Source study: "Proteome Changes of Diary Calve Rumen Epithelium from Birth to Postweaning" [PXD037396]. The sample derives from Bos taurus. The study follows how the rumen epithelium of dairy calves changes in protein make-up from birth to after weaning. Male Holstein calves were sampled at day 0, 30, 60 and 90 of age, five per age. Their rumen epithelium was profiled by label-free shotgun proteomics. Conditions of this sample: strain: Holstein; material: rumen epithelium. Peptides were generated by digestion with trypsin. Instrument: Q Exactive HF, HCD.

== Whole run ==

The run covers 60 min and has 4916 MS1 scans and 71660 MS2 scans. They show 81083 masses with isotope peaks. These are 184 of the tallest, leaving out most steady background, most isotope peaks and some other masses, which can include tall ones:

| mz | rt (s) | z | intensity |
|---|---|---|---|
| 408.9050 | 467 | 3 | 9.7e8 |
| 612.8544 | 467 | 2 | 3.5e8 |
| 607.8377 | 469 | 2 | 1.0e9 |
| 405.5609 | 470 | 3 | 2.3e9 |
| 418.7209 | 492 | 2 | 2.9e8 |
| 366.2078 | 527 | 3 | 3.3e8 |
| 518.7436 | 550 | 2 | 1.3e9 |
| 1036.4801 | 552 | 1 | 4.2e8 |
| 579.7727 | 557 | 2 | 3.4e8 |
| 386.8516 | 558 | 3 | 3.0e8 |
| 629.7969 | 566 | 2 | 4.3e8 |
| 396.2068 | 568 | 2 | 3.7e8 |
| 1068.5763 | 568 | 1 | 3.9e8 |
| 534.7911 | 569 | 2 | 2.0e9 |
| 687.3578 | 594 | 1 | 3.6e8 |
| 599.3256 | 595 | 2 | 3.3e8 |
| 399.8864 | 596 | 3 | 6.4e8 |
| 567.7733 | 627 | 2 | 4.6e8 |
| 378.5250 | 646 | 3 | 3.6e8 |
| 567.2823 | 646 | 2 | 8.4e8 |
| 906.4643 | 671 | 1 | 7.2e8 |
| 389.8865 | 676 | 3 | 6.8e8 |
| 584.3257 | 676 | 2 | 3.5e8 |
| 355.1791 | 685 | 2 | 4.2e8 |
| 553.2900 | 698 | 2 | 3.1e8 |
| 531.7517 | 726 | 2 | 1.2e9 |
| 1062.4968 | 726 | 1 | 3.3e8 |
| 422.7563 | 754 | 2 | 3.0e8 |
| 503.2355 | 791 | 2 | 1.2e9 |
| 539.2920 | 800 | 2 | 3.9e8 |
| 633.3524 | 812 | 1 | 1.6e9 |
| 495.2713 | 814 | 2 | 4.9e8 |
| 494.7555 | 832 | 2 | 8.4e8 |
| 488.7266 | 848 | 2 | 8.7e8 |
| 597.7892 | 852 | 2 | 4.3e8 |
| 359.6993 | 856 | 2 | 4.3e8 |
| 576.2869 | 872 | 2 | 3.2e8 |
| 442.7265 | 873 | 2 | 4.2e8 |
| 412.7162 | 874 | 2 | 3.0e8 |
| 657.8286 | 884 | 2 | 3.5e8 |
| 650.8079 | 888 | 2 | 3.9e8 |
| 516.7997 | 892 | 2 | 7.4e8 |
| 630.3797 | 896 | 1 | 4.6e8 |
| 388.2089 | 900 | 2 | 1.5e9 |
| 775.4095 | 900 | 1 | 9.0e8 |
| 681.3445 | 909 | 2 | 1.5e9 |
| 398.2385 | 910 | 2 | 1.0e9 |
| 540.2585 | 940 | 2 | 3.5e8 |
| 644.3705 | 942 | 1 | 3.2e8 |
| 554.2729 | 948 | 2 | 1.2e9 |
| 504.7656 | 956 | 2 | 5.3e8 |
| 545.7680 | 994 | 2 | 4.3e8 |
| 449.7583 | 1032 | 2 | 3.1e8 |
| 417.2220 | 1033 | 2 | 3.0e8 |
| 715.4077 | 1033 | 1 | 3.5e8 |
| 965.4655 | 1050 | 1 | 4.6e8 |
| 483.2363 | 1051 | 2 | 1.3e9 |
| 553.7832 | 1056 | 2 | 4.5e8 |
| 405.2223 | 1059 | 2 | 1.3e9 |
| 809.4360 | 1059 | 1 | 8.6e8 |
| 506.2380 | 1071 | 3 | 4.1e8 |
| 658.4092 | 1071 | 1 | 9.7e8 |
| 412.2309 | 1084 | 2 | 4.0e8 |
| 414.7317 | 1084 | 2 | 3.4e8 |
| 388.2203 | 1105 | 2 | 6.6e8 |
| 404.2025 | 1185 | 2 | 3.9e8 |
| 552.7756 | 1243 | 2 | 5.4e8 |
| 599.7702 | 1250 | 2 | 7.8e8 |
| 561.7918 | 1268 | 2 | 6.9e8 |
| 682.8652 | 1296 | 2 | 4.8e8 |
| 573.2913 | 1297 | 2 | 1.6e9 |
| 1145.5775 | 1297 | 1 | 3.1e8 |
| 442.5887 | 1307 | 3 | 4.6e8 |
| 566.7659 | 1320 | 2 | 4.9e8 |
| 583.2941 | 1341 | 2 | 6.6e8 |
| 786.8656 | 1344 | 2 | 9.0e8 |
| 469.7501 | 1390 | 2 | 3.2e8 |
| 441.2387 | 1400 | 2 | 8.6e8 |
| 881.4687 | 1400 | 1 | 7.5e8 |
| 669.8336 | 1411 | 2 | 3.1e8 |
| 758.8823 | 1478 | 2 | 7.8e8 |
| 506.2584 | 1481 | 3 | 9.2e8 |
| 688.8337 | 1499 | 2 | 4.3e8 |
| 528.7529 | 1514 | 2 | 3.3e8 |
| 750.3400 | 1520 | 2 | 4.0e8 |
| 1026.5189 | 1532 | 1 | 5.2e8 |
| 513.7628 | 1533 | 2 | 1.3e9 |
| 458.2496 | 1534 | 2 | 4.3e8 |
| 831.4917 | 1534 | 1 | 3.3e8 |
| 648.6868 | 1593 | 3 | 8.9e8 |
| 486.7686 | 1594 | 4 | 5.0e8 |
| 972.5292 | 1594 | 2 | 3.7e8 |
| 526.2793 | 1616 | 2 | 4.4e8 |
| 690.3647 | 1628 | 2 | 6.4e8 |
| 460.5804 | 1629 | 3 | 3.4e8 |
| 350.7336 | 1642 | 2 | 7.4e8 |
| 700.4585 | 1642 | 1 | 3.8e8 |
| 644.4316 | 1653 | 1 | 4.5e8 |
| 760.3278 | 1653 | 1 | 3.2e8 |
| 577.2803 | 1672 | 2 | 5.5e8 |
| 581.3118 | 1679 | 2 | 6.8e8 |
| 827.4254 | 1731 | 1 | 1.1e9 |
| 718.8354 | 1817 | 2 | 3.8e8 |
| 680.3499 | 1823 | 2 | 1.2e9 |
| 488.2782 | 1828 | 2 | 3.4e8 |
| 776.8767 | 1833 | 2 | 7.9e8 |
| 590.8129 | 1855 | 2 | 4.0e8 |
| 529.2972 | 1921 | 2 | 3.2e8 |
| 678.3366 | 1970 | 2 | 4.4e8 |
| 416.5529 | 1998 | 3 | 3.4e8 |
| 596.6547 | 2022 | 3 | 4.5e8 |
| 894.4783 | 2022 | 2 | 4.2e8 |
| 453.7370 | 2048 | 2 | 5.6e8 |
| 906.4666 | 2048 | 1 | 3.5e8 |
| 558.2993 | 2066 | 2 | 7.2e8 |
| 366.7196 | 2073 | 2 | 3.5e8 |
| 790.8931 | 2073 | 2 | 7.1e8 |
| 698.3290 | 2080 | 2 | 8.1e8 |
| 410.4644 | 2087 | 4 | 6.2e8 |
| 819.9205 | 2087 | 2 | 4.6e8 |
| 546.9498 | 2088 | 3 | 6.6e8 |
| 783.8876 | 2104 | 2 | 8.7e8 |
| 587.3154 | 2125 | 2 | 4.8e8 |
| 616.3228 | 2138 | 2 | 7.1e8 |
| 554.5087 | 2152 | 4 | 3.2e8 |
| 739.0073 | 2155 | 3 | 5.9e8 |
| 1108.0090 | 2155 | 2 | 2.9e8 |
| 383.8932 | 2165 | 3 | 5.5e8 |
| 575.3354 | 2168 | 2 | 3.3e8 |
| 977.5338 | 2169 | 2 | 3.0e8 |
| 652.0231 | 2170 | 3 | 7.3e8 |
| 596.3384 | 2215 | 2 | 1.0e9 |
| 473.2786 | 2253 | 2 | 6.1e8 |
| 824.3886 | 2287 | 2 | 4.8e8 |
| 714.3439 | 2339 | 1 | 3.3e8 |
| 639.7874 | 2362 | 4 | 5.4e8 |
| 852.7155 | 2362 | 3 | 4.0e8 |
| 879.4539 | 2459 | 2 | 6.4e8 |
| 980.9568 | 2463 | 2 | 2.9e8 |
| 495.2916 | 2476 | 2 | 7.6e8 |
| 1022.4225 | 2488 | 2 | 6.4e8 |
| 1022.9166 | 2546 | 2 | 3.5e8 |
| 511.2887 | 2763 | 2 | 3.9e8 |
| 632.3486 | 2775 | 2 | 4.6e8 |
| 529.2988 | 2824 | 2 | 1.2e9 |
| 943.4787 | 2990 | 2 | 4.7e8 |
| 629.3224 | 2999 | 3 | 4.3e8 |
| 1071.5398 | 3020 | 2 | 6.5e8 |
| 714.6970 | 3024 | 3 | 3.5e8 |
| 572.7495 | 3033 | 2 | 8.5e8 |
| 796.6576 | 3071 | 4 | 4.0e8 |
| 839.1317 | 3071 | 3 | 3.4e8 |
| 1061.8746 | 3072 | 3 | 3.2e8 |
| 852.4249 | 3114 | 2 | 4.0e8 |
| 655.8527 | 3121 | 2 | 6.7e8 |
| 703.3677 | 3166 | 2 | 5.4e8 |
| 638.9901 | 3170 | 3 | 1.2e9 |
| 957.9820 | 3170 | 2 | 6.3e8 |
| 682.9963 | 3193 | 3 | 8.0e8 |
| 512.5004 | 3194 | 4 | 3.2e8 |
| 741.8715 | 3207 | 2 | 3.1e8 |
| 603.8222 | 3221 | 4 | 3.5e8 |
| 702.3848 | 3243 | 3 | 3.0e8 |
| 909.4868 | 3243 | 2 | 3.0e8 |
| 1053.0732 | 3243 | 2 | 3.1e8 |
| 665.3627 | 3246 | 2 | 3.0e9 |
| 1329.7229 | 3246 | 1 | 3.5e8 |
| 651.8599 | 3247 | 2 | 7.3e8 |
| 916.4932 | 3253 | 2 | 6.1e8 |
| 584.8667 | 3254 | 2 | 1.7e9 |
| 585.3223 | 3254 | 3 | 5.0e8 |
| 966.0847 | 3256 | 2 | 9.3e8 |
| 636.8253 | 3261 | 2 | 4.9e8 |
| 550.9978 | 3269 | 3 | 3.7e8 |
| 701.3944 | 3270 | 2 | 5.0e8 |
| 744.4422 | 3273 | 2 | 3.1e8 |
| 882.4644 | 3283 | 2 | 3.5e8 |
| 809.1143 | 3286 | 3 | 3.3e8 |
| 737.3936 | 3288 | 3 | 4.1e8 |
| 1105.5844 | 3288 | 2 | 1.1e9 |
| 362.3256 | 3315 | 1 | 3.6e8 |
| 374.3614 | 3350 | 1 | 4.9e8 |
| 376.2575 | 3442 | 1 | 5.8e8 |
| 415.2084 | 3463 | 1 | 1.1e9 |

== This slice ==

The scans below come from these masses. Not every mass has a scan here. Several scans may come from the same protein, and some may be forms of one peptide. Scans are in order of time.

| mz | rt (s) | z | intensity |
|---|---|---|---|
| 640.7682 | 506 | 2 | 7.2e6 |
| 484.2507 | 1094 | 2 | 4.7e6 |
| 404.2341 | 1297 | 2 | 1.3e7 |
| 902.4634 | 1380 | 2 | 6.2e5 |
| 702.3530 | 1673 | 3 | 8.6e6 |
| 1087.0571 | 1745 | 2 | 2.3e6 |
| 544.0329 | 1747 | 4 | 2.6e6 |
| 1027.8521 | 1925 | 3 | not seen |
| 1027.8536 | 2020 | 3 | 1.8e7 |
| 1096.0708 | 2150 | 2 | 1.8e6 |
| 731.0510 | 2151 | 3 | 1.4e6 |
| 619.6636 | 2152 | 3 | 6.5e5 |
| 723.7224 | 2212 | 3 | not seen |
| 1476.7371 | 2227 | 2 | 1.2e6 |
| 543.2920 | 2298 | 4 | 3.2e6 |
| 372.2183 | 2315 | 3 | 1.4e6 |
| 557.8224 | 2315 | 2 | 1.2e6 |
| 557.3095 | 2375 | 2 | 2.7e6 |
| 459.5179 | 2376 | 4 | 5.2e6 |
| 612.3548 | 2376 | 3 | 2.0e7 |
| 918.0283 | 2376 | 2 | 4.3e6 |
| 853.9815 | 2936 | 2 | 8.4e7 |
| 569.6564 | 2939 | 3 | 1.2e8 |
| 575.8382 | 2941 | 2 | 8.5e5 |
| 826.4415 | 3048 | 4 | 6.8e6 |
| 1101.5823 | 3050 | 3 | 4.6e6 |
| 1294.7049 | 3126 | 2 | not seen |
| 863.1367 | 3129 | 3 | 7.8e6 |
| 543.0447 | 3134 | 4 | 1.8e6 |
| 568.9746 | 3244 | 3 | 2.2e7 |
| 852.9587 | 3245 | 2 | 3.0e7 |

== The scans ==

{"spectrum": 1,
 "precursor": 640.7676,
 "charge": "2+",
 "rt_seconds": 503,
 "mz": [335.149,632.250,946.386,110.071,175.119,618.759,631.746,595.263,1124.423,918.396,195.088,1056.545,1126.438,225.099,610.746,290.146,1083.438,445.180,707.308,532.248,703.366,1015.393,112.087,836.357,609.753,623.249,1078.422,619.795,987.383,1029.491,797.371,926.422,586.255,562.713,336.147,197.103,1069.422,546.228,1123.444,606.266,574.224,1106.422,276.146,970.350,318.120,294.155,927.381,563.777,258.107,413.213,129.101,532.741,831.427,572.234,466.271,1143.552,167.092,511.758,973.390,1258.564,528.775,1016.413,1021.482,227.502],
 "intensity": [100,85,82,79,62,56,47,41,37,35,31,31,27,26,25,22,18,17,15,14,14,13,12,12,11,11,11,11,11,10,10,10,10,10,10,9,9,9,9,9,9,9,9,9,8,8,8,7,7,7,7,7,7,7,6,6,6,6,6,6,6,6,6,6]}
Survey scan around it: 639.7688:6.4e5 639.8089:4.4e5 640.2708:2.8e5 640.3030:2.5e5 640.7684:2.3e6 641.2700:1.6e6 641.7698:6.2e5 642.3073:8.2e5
Matches:
#1 HGVEETAAEC[+57.0215]R, carrying a sodium ion in place of a proton (+21.982 Da) at an undetermined site | 0.90
Peak annotations: y2 at 335.149 | precursor-NH3²⁺ at 632.250 | b9 at 946.386 | Imm-H at 110.071 | y1 at 175.119 | a9 at 918.396 | b2 at 195.088 | y10-NH3 at 1126.438 | b4 at 445.180 | y6 at 707.308 | Imm-R-NH3 at 112.087 | y7 at 836.357 | a10 at 1078.422 | y8 at 987.383 | y9-NH3 at 1069.422 | a5 at 546.228 | y5 at 606.266 | b5 at 574.224 | b10 at 1106.422 | b3-H2O at 276.146 | y8-NH3 at 970.350 | y2-NH3 at 318.120 | b3 at 294.155 | y10²⁺ at 572.234 | a2 at 167.092

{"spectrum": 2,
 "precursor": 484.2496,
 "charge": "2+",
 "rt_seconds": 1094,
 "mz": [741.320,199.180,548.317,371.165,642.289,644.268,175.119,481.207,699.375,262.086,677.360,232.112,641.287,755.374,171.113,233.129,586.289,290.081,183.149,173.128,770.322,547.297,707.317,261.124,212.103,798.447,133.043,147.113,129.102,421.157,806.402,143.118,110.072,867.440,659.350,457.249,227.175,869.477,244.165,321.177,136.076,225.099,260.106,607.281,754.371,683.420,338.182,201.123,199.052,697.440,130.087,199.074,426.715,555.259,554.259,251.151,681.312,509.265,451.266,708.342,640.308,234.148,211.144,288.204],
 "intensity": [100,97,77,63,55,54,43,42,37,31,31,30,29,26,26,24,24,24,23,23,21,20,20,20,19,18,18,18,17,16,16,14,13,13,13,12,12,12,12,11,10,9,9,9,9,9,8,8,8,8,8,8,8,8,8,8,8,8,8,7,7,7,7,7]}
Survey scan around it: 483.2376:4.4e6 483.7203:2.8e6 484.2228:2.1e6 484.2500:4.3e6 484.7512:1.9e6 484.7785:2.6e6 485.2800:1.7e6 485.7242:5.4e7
Matches:
#1 LIPYC[+57.0215]SSK | 0.99
Peak annotations: y6 at 741.320 | a2 at 199.180 | y6²⁺ at 371.165 | y5 at 644.268 | y4 at 481.207 | Imm-C(cam) at 133.043 | y1 at 147.113 | y1-H2O at 129.102 | PYC[+57.0215] internal at 421.157 | b2 at 227.175 | y3 at 321.177 | Imm-Y at 136.076 | y1-NH3 at 130.087 | y2 at 234.148

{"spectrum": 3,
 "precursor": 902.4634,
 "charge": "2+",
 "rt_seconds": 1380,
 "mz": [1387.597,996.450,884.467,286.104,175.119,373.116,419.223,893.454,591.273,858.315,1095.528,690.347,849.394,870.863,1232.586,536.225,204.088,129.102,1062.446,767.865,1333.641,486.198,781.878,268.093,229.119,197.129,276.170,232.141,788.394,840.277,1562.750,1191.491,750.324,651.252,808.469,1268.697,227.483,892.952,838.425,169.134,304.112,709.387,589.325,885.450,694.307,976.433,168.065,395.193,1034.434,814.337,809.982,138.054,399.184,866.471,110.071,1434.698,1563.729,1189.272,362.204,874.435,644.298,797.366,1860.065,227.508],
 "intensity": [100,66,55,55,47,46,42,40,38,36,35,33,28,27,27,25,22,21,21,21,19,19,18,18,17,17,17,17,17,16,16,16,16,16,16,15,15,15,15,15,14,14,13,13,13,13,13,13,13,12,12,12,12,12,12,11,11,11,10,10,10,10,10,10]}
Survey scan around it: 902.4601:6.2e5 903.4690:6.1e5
Matches:
#1 KLGATTHVFVVDC[+57.0215]SNR | 0.99
Peak annotations: y8 at 996.450 | y1 at 175.119 | precursor-H2O²⁺ at 893.454 | y9 at 1095.528 | y7 at 849.394 | y10 at 1232.586 | y4 at 536.225 | y11 at 1333.641 | y14²⁺ at 781.878 | y14 at 1562.750 | y6 at 750.324 | y5 at 651.252 | b8 at 808.469 | b12 at 1268.697 | y15²⁺ at 838.425 | b7 at 709.387 | Imm-H at 110.071 | y12 at 1434.698

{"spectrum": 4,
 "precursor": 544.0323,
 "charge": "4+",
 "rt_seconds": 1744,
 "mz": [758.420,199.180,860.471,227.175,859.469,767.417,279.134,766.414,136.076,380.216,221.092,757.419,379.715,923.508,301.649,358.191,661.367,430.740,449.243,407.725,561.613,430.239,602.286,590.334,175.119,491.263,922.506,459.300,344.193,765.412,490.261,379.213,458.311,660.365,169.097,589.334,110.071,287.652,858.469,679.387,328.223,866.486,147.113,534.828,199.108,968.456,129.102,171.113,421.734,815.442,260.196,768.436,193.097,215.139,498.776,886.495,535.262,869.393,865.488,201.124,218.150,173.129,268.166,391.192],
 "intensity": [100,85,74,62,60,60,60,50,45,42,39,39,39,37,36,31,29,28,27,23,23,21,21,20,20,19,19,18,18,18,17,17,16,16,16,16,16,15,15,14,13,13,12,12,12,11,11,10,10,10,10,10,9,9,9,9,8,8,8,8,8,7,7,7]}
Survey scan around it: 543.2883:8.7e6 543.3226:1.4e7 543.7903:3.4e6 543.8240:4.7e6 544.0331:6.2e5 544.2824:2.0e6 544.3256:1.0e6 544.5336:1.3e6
Matches:
#1 RNHGHIVTVASVC[+57.0215]GHGVIPY | 0.75
Peak annotations: y2 at 279.134 | Imm-Y at 136.076 | a3 at 380.216 | b5²⁺ at 301.649 | b6²⁺ at 358.191 | b8-H2O²⁺ at 449.243 | b7²⁺ at 407.725 | b16³⁺ at 561.613 | b5 at 602.286 | Imm-H at 110.071 | b9-H2O²⁺ at 498.776

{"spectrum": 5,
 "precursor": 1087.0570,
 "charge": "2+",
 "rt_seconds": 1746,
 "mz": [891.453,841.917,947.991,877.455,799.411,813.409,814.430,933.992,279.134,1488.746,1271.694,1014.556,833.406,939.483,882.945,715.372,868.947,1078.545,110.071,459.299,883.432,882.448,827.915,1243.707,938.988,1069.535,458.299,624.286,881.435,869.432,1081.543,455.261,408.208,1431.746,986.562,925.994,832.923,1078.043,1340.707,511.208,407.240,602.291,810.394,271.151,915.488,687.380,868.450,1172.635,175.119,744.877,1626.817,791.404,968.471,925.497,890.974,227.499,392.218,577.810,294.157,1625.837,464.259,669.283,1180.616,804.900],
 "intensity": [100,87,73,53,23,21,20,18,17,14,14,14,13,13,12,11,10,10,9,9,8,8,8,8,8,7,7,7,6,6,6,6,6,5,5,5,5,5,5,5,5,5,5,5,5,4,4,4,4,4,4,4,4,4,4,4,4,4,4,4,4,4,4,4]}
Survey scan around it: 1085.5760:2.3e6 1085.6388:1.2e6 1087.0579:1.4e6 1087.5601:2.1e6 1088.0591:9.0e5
Matches:
#1 RNHGHIVTVASVC[+57.0215]GHGVIPY | 0.99
Peak annotations: b17²⁺ at 891.453 | b16²⁺ at 841.917 | b18²⁺ at 947.991 | b15²⁺ at 813.409 | y2 at 279.134 | b14 at 1488.746 | b12 at 1271.694 | b9 at 1014.556 | b16-NH3²⁺ at 833.406 | b18-NH3²⁺ at 939.483 | b17-NH3²⁺ at 882.945 | b6 at 715.372 | precursor-NH3²⁺ at 1078.545 | Imm-H at 110.071 | b17-H2O²⁺ at 882.448 | a12 at 1243.707 | b18-H2O²⁺ at 938.988 | b3 at 408.208 | a9 at 986.562 | b16-H2O²⁺ at 832.923 | precursor-H2O²⁺ at 1078.043 | GHIV internal at 407.240 | b5 at 602.291 | b2 at 271.151 | b8 at 915.488 | a6 at 687.380 | b11 at 1172.635 | b14²⁺ at 744.877 | y3 at 392.218 | b11-H2O²⁺ at 577.810 | HGV internal at 294.157 | b15-NH3²⁺ at 804.900

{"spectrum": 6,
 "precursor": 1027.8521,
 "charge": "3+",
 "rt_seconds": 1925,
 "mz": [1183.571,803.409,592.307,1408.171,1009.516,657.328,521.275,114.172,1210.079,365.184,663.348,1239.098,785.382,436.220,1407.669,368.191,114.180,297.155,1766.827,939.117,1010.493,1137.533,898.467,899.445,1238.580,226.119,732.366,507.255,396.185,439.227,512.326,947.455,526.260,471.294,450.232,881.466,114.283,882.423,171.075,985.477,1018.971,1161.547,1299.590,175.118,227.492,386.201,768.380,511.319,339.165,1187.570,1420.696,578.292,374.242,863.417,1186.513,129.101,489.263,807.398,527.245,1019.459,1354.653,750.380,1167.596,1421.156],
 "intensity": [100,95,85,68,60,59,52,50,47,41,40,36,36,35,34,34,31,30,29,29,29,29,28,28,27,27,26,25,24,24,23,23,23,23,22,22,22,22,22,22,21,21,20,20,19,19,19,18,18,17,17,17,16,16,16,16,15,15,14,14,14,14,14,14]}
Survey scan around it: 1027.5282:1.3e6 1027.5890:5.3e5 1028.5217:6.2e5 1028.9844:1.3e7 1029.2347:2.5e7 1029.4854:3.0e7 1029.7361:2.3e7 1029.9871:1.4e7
Matches:
#1 KLGATTHVFVVDC[+57.0215]SNREEIYSSVN[+0.9840]QVK | 0.50
Peak annotations: b22-NH3²⁺ at 1239.098 | y19²⁺ at 1137.533 | b22-H2O²⁺ at 1238.580 | y25³⁺ at 947.455 | b5 at 471.294 | y25²⁺ at 1420.696 | y3 at 374.242 | y1-H2O at 129.101 | y4 at 489.263 | b24²⁺ at 1354.653 | y10 at 1167.596

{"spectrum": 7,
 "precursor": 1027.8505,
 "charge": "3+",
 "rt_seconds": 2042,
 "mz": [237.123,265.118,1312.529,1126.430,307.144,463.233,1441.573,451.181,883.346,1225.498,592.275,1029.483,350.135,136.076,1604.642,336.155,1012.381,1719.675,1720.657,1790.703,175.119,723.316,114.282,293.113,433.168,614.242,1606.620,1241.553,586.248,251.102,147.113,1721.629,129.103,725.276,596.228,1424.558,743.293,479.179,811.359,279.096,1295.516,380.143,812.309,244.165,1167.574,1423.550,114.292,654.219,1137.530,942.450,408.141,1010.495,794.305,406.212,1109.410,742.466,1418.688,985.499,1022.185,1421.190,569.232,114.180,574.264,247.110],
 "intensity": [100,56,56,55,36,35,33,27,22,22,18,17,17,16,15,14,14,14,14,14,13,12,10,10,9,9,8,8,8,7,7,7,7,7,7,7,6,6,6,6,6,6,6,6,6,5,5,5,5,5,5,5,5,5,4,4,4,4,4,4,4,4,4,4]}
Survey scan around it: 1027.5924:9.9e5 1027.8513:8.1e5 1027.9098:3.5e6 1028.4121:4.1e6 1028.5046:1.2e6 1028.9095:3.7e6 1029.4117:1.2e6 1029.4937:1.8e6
Matches: unknown

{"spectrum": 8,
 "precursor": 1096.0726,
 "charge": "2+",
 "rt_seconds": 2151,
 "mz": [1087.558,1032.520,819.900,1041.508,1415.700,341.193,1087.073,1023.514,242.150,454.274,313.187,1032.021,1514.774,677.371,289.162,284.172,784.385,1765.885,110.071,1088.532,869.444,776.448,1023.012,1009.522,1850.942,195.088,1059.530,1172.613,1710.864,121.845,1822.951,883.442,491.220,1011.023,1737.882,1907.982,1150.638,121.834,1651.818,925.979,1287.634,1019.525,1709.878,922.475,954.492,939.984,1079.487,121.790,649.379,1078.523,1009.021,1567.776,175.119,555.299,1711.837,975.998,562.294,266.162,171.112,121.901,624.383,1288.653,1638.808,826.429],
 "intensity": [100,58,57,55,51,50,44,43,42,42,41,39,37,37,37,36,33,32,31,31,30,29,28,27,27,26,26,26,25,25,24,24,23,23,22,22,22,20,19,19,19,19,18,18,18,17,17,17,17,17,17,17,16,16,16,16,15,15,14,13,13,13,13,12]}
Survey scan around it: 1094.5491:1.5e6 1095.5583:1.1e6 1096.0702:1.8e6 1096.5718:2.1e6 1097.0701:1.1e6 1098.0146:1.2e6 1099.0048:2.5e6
Matches:
#1 AVAAINHVQDIHFEAVIGHK + a sodium ion in place of a proton (+21.982 Da) (site open) | 0.90
Peak annotations: precursor-NH3²⁺ at 1087.558 | b15²⁺ at 819.900 | y9-H2O at 1041.508 | y12 at 1415.700 | y3 at 341.193 | precursor-H2O²⁺ at 1087.073 | b19²⁺ 13C at 1023.514 | b3 at 242.150 | y4 at 454.274 | b4 at 313.187 | y13 at 1514.774 | b7 at 677.371 | y2 at 284.172 | b14²⁺ at 784.385 | y15 at 1765.885 | Imm-H at 110.071 | b16²⁺ at 869.444 | b8 at 776.448 | b19²⁺ at 1023.012 | b17 at 1850.942 | GH internal at 195.088 | y9 at 1059.530 | y10 at 1172.613 | a17 at 1822.951 | y15²⁺ at 883.442 | y18²⁺ at 1011.023 | b16 at 1737.882 | b18 at 1907.982 | y14 at 1651.818 | b17²⁺ at 925.979 | y11 at 1287.634 | b10 at 1019.525 | a16 at 1709.878 | y8 at 922.475 | b18²⁺ at 954.492 | y16²⁺ at 939.984 | a7 at 649.379 | b14 at 1567.776 | y2-H2O at 266.162 | b2 at 171.112 | y6 at 624.383 | b15 at 1638.808 | y14²⁺ at 826.429

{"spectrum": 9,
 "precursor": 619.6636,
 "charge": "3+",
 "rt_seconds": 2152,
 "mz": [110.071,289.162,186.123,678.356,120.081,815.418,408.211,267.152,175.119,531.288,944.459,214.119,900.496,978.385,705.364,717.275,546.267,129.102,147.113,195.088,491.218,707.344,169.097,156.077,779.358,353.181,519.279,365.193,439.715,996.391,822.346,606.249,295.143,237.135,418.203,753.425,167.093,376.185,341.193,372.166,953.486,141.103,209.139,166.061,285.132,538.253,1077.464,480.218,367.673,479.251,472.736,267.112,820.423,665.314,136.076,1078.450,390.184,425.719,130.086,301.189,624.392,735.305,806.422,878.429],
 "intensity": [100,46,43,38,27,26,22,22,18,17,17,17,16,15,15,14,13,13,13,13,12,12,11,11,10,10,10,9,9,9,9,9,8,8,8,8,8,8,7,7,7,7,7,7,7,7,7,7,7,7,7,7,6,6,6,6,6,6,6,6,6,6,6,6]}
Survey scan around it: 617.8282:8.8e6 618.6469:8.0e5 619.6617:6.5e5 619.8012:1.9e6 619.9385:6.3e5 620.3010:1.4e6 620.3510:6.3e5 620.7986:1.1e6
Matches:
#1 INHVQDIHFEAVIGHK | 0.99
Peak annotations: Imm-H at 110.071 | Imm-F at 120.081 | y14²⁺ at 815.418 | y8 at 900.496 | y1-H2O at 129.102 | y1 at 147.113 | b6 at 707.344 | y9²⁺ at 519.279 | b3 at 365.193 | y7 at 753.425 | y3 at 341.193 | HVQD internal at 480.218 | b8²⁺ at 479.251 | b7 at 820.423 | y1-NH3 at 130.086 | y6 at 624.392 | y14-H2O²⁺ at 806.422

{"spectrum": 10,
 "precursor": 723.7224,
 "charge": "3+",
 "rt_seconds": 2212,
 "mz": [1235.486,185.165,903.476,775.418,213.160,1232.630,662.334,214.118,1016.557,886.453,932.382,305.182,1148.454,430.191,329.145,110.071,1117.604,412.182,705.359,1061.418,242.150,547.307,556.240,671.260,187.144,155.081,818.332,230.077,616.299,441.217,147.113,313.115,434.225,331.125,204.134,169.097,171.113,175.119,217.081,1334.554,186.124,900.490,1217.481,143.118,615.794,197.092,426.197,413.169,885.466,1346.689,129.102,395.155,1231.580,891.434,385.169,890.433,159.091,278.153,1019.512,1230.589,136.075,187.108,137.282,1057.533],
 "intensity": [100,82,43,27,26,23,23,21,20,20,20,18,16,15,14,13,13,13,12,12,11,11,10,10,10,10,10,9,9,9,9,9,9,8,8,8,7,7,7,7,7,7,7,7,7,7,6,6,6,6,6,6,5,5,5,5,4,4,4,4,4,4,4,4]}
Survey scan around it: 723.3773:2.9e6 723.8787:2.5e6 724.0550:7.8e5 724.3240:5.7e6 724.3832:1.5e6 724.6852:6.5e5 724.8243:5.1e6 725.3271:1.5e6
Relative to scan 8, the neutral mass is about 21.99 Da lighter. The peaks in common include that scan's b2 and b3. Moved by the same mass: that scan's y8 to 900.490.
Matches:
#1 AVAAINHVQDIHFEAVIGHK | 0.90
Peak annotations: Imm-H at 110.071 | b3 at 242.150 | y1 at 147.113 | b2 at 171.113 | y8 at 900.490 | a2 at 143.118 | y1-H2O at 129.102
Looks chimeric with: VNDTIQIDLETGK [z=2] - y2 at 204.134 | b2 at 214.118 | y3 at 305.182 | b3 at 329.145 | b4 at 430.191 | y4 at 434.225 | y5 at 547.307 | y6 at 662.334 | y7 at 775.418 | y8 at 903.476 | y9 at 1016.557 | y10 at 1117.604 | y11 at 1232.630

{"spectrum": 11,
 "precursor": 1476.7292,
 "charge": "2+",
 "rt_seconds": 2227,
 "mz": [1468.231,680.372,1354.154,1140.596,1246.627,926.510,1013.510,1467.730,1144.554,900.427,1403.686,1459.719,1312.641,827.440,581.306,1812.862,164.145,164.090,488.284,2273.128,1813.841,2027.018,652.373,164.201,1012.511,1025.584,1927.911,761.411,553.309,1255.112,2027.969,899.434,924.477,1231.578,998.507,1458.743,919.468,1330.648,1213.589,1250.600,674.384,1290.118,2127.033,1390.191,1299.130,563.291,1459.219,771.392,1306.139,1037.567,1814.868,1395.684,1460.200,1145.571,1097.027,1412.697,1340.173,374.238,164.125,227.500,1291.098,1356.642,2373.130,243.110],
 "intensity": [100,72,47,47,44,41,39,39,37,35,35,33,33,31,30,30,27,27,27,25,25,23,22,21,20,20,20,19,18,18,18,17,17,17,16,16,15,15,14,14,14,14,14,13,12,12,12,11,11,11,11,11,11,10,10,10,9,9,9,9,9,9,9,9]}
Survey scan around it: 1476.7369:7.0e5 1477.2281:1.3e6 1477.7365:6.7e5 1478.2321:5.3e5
Matches:
#1 LGATTHVFVVDC[+57.0215]SNREEIYSSVNQVK | 0.99
Peak annotations: precursor-NH3²⁺ at 1468.231 | b7 at 680.372 | b24²⁺ at 1354.154 | b11 at 1140.596 | b9 at 926.510 | precursor-H2O²⁺ at 1467.730 | b25²⁺ at 1403.686 | b8 at 827.440 | b6 at 581.306 | y15 at 1812.862 | y4 at 488.284 | y19 at 2273.128 | b10 at 1025.584 | y16 at 1927.911 | y7 at 761.411 | a6 at 553.309 | y21²⁺ at 1255.112 | y8 at 924.477 | y6 at 674.384 | b23²⁺ at 1290.118 | b6-H2O at 563.291 | y9 at 1037.567 | y3 at 374.238 | NQ internal at 243.110

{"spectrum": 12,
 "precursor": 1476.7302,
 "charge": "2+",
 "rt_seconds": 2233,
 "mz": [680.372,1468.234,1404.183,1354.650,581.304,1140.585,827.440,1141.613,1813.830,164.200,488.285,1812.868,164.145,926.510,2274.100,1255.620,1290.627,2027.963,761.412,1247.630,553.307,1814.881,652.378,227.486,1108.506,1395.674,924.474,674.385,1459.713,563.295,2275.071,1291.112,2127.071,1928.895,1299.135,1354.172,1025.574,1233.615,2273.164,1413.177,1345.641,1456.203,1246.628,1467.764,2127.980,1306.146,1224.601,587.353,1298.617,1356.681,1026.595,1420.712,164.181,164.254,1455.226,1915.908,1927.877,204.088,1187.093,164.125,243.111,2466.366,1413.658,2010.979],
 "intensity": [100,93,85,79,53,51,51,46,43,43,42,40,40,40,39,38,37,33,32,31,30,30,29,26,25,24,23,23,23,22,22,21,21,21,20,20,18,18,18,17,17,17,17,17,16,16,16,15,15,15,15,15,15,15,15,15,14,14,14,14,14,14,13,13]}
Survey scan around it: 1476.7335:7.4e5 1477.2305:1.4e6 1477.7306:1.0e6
Same precursor as scan 11 and at about the same time. Recurring here: scan 11's b10, b11, y4, y6, y7, y8, y15 and y16.
Matches:
#1 LGATTHVFVVDC[+57.0215]SNREEIYSSVNQVK | 0.90
Peak annotations: b7 at 680.372 | precursor-NH3²⁺ at 1468.234 | b6 at 581.304 | b11 at 1140.585 | b8 at 827.440 | y4 at 488.285 | y15 at 1812.868 | b9 at 926.510 | y7 at 761.412 | a6 at 553.307 | a7 at 652.378 | y8 at 924.474 | y6 at 674.385 | b6-H2O at 563.295 | y16 13C at 1928.895 | b10 at 1025.574 | b24-NH3²⁺ at 1345.641 | b22-NH3²⁺ at 1224.601 | y5 at 587.353 | b17 at 1915.908 | y16 at 1927.877 | b18-H2O at 2010.979

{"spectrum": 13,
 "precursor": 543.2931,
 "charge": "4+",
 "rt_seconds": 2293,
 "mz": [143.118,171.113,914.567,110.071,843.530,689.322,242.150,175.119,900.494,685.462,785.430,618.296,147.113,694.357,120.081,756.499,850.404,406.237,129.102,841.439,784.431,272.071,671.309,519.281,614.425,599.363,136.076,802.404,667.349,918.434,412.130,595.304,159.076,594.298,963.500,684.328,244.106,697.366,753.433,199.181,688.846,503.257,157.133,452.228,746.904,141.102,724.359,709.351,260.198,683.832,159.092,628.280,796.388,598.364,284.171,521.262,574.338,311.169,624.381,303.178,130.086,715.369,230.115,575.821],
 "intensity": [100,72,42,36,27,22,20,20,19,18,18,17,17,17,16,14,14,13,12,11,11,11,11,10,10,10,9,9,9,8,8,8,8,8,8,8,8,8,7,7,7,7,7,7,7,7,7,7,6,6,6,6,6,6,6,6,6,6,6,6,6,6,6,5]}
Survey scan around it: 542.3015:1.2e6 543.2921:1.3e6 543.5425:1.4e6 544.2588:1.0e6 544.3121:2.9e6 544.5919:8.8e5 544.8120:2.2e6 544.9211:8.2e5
Matches:
#1 AVAAINHVQDIHFEAVIGHK isolated at M+1 | 0.75
#2 AVAAIN[+0.9840]HVQDIHFEAVIGHK | 0.15
Peak annotations (best match): a2 at 143.118 | b2 at 171.113 | Imm-H at 110.071 | b3 at 242.150 | y8 at 900.494 | y1 at 147.113 | Imm-F at 120.081 | y1-H2O at 129.102 | y9²⁺ at 519.281 | y12²⁺ at 697.366 | y7 at 753.433 | y12-NH3²⁺ at 688.846 | y13²⁺ at 746.904 | y2 at 284.171 | y6 at 624.381 | y1-NH3 at 130.086 | y10²⁺ at 575.821

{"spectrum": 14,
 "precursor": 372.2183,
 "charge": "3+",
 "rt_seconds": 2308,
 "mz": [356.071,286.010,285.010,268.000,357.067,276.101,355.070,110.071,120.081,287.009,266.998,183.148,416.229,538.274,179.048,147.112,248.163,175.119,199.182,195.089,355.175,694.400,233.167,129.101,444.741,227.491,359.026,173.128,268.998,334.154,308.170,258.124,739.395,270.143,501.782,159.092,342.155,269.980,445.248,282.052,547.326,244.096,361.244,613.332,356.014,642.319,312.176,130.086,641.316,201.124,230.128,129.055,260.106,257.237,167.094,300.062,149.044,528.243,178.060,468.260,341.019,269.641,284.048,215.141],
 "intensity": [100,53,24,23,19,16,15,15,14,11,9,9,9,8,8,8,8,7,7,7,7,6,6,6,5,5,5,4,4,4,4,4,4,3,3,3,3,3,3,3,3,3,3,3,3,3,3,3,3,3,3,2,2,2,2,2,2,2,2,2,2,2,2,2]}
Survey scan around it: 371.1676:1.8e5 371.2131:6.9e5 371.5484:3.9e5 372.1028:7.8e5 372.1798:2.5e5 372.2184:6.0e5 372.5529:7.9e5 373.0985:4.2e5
Matches:
#1 ILGHFWITK | 0.98
Peak annotations: Imm-H at 110.071 | Imm-F at 120.081 | y6²⁺ at 416.229 | y1 at 147.112 | y2 at 248.163 | a2 at 199.182 | y5 at 694.400 | y1-H2O at 129.101 | y7²⁺ at 444.741 | Imm-W at 159.092 | y4 at 547.326 | y3 at 361.244 | y1-NH3 at 130.086

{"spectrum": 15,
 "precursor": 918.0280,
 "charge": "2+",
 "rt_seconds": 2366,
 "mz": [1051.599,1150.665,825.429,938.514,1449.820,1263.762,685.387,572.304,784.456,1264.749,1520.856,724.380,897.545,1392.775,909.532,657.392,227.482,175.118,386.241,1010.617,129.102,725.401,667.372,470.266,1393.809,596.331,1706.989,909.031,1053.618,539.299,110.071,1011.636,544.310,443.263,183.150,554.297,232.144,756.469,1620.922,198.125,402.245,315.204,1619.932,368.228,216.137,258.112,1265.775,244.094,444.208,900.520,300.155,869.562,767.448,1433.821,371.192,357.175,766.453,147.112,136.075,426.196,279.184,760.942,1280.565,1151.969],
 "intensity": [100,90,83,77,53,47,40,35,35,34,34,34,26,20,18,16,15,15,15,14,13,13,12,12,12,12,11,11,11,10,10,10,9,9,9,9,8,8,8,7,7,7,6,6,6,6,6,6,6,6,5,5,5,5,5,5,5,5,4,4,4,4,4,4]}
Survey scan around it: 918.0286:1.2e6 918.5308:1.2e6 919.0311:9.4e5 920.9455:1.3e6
Matches:
#1 KSVAGEIVLITGAGHGIGR | 0.99
Peak annotations: y11 at 1051.599 | y12 at 1150.665 | y9 at 825.429 | y10 at 938.514 | y15 at 1449.820 | y13 at 1263.762 | b7 at 685.387 | b6 at 572.304 | b8 at 784.456 | y16 at 1520.856 | y8 at 724.380 | b9 at 897.545 | y14 at 1392.775 | precursor-NH3²⁺ at 909.532 | a7 at 657.392 | y1 at 175.118 | b4 at 386.241 | b10 at 1010.617 | y15²⁺ at 725.401 | y7 at 667.372 | y6 at 596.331 | precursor-H2O²⁺ at 909.031 | y5 at 539.299 | Imm-H at 110.071 | a6 at 544.310 | b5 at 443.263 | b6-H2O at 554.297 | y2 at 232.144 | y17 13C at 1620.922 | b2-H2O at 198.125 | y4 at 402.245 | b3 at 315.204 | y17 at 1619.932 | b4-H2O at 368.228 | b2 at 216.137 | GEI internal at 300.155 | b15 at 1433.821 | AGEI internal at 371.192 | VAGE internal at 357.175 | b8-H2O at 766.453 | y16²⁺ at 760.942

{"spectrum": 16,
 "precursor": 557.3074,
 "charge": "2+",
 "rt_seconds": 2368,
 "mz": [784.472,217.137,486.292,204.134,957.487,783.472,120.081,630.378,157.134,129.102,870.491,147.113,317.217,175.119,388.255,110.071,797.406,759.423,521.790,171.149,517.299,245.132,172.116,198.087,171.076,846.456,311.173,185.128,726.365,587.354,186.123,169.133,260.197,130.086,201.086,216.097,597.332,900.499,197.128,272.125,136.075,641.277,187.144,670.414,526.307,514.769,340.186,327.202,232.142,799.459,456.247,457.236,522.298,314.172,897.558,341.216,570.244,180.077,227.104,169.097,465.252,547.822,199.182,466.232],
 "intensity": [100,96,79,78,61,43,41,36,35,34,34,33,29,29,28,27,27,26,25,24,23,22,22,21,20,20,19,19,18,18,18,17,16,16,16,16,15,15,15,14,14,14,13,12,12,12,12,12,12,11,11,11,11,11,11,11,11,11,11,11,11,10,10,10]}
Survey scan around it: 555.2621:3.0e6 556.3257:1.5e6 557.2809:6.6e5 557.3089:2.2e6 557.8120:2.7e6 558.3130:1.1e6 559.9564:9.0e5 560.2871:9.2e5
Matches:
#1 ALT[-18.0106]SELEALGK | 0.90
Peak annotations: y2 at 204.134 | y6 at 630.378 | a2 at 157.134 | y1-H2O at 129.102 | y1 at 147.113 | y3 at 317.217 | y4 at 388.255 | b8 at 797.406 | y7 at 759.423 | y10²⁺ at 521.790 | y5 at 517.299 | y8 at 846.456 | b2 at 185.128 | b7 at 726.365 | y2-H2O at 186.123 | y1-NH3 at 130.086 | b6 at 597.332 | y9-H2O²⁺ at 456.247 | LEA internal at 314.172 | y9²⁺ at 465.252 | b5-H2O at 466.232

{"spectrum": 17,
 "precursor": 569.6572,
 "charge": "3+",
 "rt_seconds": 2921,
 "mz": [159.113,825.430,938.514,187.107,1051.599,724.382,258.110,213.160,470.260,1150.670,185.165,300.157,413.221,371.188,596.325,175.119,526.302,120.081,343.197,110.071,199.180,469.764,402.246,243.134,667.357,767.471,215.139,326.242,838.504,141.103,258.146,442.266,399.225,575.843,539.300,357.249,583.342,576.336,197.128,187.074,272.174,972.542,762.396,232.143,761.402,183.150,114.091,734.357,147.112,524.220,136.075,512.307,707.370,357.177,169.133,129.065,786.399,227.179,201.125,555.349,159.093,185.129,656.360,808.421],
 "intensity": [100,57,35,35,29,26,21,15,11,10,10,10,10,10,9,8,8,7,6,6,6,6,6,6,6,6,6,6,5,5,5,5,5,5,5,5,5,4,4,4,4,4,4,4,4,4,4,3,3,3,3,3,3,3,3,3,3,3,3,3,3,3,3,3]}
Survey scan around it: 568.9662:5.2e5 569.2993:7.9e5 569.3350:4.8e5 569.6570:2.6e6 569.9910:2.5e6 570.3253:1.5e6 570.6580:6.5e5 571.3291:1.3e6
Compared with scan 15, this peptide measures about 128.09 Da lighter. Shared peaks include that scan's y5, y6, y7, y8, y9, y10, y11 and y12. Moved by the same mass: scan 15's b3 to 187.107 (b2 here), b4 to 258.146 (b3 here), b8 to 656.360 (b7 here).
Matches:
#1 SVAGEIVLITGAGHGIGR | 0.99
Peak annotations: a2 at 159.113 | y9 at 825.430 | y10 at 938.514 | b2 at 187.107 | y11 at 1051.599 | y8 at 724.382 | AGE internal at 258.110 | IV internal at 213.160 | y12 at 1150.670 | IV-CO internal at 185.165 | GEI internal at 300.157 | y9²⁺ at 413.221 | y6 at 596.325 | y1 at 175.119 | y11²⁺ at 526.302 | ITGA internal at 343.197 | Imm-H at 110.071 | y10²⁺ at 469.764 | y4 at 402.246 | EI internal at 243.134 | y7 at 667.357 | IT internal at 215.139 | IVL internal at 326.242 | b3 at 258.146 | GEIV internal at 399.225 | y12²⁺ at 575.843 | y5 at 539.300 | IT-H2O internal at 197.128 | y2 at 232.143 | VAGE internal at 357.177 | AG internal at 129.065 | b7 at 656.360

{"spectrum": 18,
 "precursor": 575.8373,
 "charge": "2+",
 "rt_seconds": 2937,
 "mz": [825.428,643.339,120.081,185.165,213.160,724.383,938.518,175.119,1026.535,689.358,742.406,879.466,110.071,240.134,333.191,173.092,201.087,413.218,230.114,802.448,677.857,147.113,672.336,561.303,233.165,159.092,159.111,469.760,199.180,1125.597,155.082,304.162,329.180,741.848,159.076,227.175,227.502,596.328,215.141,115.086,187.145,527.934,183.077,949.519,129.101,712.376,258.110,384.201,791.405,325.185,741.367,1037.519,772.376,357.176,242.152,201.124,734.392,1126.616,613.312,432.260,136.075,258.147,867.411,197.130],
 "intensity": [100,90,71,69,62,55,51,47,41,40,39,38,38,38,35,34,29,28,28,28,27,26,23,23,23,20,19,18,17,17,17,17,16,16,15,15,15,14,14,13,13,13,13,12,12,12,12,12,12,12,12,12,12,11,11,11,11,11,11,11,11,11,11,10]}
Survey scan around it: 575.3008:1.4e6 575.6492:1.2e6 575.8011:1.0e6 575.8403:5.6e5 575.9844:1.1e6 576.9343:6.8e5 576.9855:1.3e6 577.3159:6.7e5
Relative to scan 17, this peptide measures about 556.29 Da lighter. The peaks in common include that scan's y1, y6, y8, y9, y9²⁺, y10 and y10²⁺.
Matches:
#1 VLITGAGHGIGR | 0.80
Peak annotations: y9 at 825.428 | a2 at 185.165 | b2 at 213.160 | y8 at 724.383 | y10 at 938.518 | y1 at 175.119 | Imm-H at 110.071 | y9²⁺ at 413.218 | TGA internal at 230.114 | y10²⁺ at 469.760 | y6 at 596.328

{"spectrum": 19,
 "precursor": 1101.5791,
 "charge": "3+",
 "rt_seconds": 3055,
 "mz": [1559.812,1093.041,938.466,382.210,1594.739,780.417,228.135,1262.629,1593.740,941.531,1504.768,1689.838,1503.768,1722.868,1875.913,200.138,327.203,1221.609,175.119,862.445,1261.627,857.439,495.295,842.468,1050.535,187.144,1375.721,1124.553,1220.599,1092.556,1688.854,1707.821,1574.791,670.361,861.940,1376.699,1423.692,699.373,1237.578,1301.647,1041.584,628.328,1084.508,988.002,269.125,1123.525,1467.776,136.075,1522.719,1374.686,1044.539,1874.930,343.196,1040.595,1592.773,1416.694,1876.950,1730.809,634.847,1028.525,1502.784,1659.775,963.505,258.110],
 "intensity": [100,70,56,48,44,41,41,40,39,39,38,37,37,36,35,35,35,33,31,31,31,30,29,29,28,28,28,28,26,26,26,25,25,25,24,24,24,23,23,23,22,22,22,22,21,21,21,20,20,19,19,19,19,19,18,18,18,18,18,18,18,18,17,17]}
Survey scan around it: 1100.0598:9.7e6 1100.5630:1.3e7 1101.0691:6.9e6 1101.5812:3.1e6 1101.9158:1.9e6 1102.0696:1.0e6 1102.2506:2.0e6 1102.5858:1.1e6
Matches:
#1 KEVGDVTIVVNNAGAIYPADLLSTKDEEITK | 0.90
Peak annotations: y14 at 1559.812 | y14²⁺ at 780.417 | b9 at 941.531 | y15 at 1722.868 | y7 at 862.445 | b8 at 842.468 | y9 at 1050.535 | b13²⁺ at 670.361 | y15²⁺ at 861.940 | b6 at 628.328 | b15 at 1467.776 | Imm-Y at 136.075 | y12-NH3 at 1374.686 | b10 at 1040.595 | b12²⁺ at 634.847 | y8 at 963.505

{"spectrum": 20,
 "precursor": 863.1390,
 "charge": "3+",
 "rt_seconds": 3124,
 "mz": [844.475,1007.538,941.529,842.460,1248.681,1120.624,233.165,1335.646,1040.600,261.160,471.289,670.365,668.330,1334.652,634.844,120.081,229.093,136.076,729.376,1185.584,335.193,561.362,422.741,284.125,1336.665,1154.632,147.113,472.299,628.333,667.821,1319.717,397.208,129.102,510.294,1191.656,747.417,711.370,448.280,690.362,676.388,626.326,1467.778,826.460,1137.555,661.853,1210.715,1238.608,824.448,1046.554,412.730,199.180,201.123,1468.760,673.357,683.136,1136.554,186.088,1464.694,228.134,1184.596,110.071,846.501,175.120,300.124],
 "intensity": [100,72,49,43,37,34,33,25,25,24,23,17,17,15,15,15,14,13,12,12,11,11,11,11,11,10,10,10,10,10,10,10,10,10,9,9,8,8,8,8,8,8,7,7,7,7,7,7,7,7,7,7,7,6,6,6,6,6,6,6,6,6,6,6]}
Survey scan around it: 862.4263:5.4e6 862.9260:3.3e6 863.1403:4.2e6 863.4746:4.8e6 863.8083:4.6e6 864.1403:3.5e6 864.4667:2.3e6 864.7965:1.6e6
Relative to scan 19, this peptide measures about 715.32 Da lighter. Shared peaks include scan 19's b6, b8, b9, b10, b12²⁺, b13²⁺ and b15. Moved by the same mass: scan 19's y14 to 844.475 (y8 here), y15 to 1007.538 (y9 here).
Matches:
#1 KEVGDVTIVVNNAGAIYPADLLSTK | 0.99
Peak annotations: y8 at 844.475 | y9 at 1007.538 | b9 at 941.529 | b8 at 842.460 | y12 at 1248.681 | y10 at 1120.624 | b10 at 1040.600 | b13²⁺ at 670.365 | b12²⁺ at 634.844 | NN internal at 229.093 | Imm-Y at 136.076 | b7 at 729.376 | y3 at 335.193 | y5 at 561.362 | y8²⁺ at 422.741 | PAD internal at 284.125 | b11 at 1154.632 | y1 at 147.113 | b6 at 628.333 | y13 at 1319.717 | b4-NH3 at 397.208 | y1-H2O at 129.102 | PADLL internal at 510.294 | y11 at 1191.656 | y7 at 747.417 | b7-H2O at 711.370 | y4 at 448.280 | b14-NH3²⁺ at 690.362 | y6 at 676.388 | b12-NH3²⁺ at 626.326 | b15 at 1467.778 | y8-H2O at 826.460 | b13-NH3²⁺ at 661.853 | b8-H2O at 824.448 | b8-H2O²⁺ at 412.730 | VT internal at 201.123 | NA internal at 186.088

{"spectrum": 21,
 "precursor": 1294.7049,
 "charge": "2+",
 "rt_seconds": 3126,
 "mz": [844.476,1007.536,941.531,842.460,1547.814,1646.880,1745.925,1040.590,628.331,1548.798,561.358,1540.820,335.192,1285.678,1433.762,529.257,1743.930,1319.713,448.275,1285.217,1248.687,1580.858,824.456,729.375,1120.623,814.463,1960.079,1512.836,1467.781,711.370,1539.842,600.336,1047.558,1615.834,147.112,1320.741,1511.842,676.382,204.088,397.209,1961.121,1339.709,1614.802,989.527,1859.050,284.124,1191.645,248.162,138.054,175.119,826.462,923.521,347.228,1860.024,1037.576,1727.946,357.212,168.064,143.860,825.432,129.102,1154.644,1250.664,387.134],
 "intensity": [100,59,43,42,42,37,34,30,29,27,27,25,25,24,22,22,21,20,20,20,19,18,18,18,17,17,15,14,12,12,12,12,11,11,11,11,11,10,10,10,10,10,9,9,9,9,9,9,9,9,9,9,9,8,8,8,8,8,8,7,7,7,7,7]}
Matches:
#1 KEVGDVTIVVNNAGAIYPADLLSTK isolated at M+1 | 0.99
Peak annotations: y8 at 844.476 | y9 at 1007.536 | b9 at 941.531 | b8 at 842.460 | y15 at 1547.814 | y16 at 1646.880 | y17 at 1745.925 | b10 at 1040.590 | b6 at 628.331 | y5 at 561.358 | y3 at 335.192 | precursor-NH3²⁺ at 1285.678 | y14 at 1433.762 | b5 at 529.257 | b17 at 1743.930 | y13 at 1319.713 | y4 at 448.275 | precursor-H2O²⁺ at 1285.217 | y12 at 1248.687 | b16 at 1580.858 | b8-H2O at 824.456 | b7 at 729.375 | y10 at 1120.623 | a8 at 814.463 | y19 at 1960.079 | b15 at 1467.781 | b7-H2O at 711.370 | a6 at 600.336 | y1 at 147.112 | y6 at 676.382 | b4-NH3 at 397.209 | b13 at 1339.709 | y9-H2O at 989.527 | y18 at 1859.050 | PAD internal at 284.124 | y11 at 1191.645 | y2 at 248.162 | y8-H2O at 826.462 | b9-H2O at 923.521 | y17-H2O at 1727.946 | b3 at 357.212 | b8-NH3 at 825.432 | y1-H2O at 129.102 | b11 at 1154.644 | b12-H2O at 1250.664

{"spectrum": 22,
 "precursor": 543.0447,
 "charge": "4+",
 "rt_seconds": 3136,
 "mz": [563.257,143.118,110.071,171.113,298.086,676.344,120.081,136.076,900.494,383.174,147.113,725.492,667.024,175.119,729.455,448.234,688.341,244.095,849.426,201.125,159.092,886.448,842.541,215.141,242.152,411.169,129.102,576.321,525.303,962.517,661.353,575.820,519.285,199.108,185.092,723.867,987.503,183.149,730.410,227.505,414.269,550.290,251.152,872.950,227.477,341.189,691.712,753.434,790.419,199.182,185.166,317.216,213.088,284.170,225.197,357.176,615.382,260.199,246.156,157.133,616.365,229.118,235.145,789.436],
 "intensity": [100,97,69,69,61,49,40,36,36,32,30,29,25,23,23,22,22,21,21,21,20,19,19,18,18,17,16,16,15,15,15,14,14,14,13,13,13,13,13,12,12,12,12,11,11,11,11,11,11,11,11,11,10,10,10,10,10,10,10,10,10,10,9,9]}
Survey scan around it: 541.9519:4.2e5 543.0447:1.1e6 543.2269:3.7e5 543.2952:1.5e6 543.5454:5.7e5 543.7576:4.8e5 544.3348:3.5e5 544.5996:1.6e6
The same neutral mass as scan 10, at another charge, but 15 min later. The peaks in common include that scan's b2, b3, y1 and y8.
Matches:
#1 AVAAINHVQDIHFEAVIGHK | 0.90
Peak annotations: a2 at 143.118 | Imm-H at 110.071 | b2 at 171.113 | Imm-F at 120.081 | y8 at 900.494 | y1 at 147.113 | y18³⁺ at 667.024 | b16-H2O²⁺ at 849.426 | b3 at 242.152 | y1-H2O at 129.102 | y10²⁺ 13C at 576.321 | y10²⁺ at 575.820 | y9²⁺ at 519.285 | y3 at 341.189 | y7 at 753.434 | y2 at 284.170 | QDI internal at 357.176

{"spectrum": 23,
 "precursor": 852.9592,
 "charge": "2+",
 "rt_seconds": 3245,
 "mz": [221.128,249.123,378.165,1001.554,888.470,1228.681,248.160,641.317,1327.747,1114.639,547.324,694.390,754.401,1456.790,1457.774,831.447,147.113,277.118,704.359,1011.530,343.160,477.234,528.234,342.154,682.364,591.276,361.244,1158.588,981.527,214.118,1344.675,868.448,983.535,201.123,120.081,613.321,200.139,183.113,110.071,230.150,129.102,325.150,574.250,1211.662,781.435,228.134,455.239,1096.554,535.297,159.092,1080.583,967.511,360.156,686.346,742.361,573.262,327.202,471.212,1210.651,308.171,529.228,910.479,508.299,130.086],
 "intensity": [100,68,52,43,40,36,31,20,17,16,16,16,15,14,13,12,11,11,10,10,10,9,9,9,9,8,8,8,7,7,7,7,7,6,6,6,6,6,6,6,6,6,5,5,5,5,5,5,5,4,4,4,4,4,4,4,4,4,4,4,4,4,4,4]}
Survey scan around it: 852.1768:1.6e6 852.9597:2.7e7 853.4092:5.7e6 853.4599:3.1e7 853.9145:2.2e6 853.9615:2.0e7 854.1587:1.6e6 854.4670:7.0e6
Compared with scan 14, this peptide measures about 590.27 Da heavier. Shared peaks include scan 14's y1, y2, y3, y4 and y5.
Matches:
#1 TFEVNILGHFWITK | 0.99
Peak annotations: a2 at 221.128 | b2 at 249.123 | b3 at 378.165 | y8 at 1001.554 | y7 at 888.470 | y10 at 1228.681 | y2 at 248.160 | y11 at 1327.747 | y9 at 1114.639 | y4 at 547.324 | y5 at 694.390 | y12 at 1456.790 | y6 at 831.447 | y1 at 147.113 | FE internal at 277.118 | b6 at 704.359 | b9 at 1011.530 | EVN internal at 343.160 | b4 at 477.234 | GHFW internal at 528.234 | GHF internal at 342.154 | b5 at 591.276 | y3 at 361.244 | b10 at 1158.588 | VN internal at 214.118 | b11 at 1344.675 | y8-H2O at 983.535 | Imm-F at 120.081 | NI-CO internal at 200.139 | Imm-H at 110.071 | y2-H2O at 230.150 | y1-H2O at 129.102 | EVN-H2O internal at 325.150 | b5-NH3 at 574.250 | y10-NH3 at 1211.662 | NI internal at 228.134 | LGHF internal at 455.239 | Imm-W at 159.092 | b3-H2O at 360.156 | b6-H2O at 686.346 | b5-H2O at 573.262 | VNI internal at 327.202 | HFW internal at 471.212 | LGH internal at 308.171 | y1-NH3 at 130.086

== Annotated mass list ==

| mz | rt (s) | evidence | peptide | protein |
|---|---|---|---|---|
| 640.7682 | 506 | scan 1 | HGVEETAAEC[+57.0215]R + a sodium ion in place of a proton (+21.982 Da) (site open) | HSD17B13 |
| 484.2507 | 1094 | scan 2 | LIPYC[+57.0215]SSK | HSD17B13 |
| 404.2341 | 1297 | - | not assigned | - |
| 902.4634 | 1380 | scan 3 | KLGATTHVFVVDC[+57.0215]SNR | HSD17B13 |
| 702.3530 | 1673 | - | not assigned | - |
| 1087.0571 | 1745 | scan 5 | RNHGHIVTVASVC[+57.0215]GHGVIPY | HSD17B13 |
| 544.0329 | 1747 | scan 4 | RNHGHIVTVASVC[+57.0215]GHGVIPY (uncertain) | HSD17B13, if the peptide is right |
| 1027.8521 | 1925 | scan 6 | KLGATTHVFVVDC[+57.0215]SNREEIYSSVN[+0.9840]QVK (only a guess) | HSD17B13, if the peptide is right |
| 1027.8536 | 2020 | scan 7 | not assigned | - |
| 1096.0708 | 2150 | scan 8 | AVAAINHVQDIHFEAVIGHK, carrying a sodium ion in place of a proton (+21.982 Da) at an undetermined site | HSD17B13 |
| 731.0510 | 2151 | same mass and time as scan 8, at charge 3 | AVAAINHVQDIHFEAVIGHK + a sodium ion in place of a proton (+21.982 Da) (site open) | HSD17B13 |
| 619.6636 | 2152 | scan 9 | INHVQDIHFEAVIGHK | HSD17B13 |
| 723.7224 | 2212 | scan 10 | AVAAINHVQDIHFEAVIGHK | HSD17B13 |
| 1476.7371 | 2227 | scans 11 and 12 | LGATTHVFVVDC[+57.0215]SNREEIYSSVNQVK | HSD17B13 |
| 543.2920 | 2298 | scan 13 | AVAAINHVQDIHFEAVIGHK isolated at M+1 (uncertain) | HSD17B13 |
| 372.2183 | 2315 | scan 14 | ILGHFWITK | HSD17B13 |
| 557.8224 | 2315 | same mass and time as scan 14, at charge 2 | ILGHFWITK | HSD17B13 |
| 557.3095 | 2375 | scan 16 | ALT[-18.0106]SELEALGK | HSD17B13 |
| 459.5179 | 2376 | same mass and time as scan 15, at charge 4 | KSVAGEIVLITGAGHGIGR | HSD17B13 |
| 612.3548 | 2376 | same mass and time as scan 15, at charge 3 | KSVAGEIVLITGAGHGIGR | HSD17B13 |
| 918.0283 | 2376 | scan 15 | KSVAGEIVLITGAGHGIGR | HSD17B13 |
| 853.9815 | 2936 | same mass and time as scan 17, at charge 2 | SVAGEIVLITGAGHGIGR | HSD17B13 |
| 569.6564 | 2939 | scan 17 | SVAGEIVLITGAGHGIGR | HSD17B13 |
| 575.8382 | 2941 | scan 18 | VLITGAGHGIGR (uncertain) | HSD17B13, if the peptide is right |
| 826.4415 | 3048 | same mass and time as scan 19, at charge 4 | KEVGDVTIVVNNAGAIYPADLLSTKDEEITK | HSD17B13 |
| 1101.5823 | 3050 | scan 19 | KEVGDVTIVVNNAGAIYPADLLSTKDEEITK | HSD17B13 |
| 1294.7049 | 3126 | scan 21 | KEVGDVTIVVNNAGAIYPADLLSTK isolated at M+1 | HSD17B13 |
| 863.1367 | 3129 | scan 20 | KEVGDVTIVVNNAGAIYPADLLSTK | HSD17B13 |
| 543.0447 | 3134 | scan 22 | AVAAINHVQDIHFEAVIGHK | HSD17B13 |
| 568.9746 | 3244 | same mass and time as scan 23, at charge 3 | TFEVNILGHFWITK | HSD17B13 |
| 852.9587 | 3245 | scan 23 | TFEVNILGHFWITK | HSD17B13 |

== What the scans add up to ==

- Scans 1, 2, 3, 5, 8, 9, 10, 11, 12, 13, 14, 15, 16, 17, 19, 20, 21, 22 and 23: 14 peptides of 17beta-estradiol 17-dehydrogenase (HSD17B13, Q29RS1). These scans cover residues 32-50, 71-153, 162-189, 198-208 and 277-296 of its 300 residues. Scans 4, 6 and 18 may belong here too.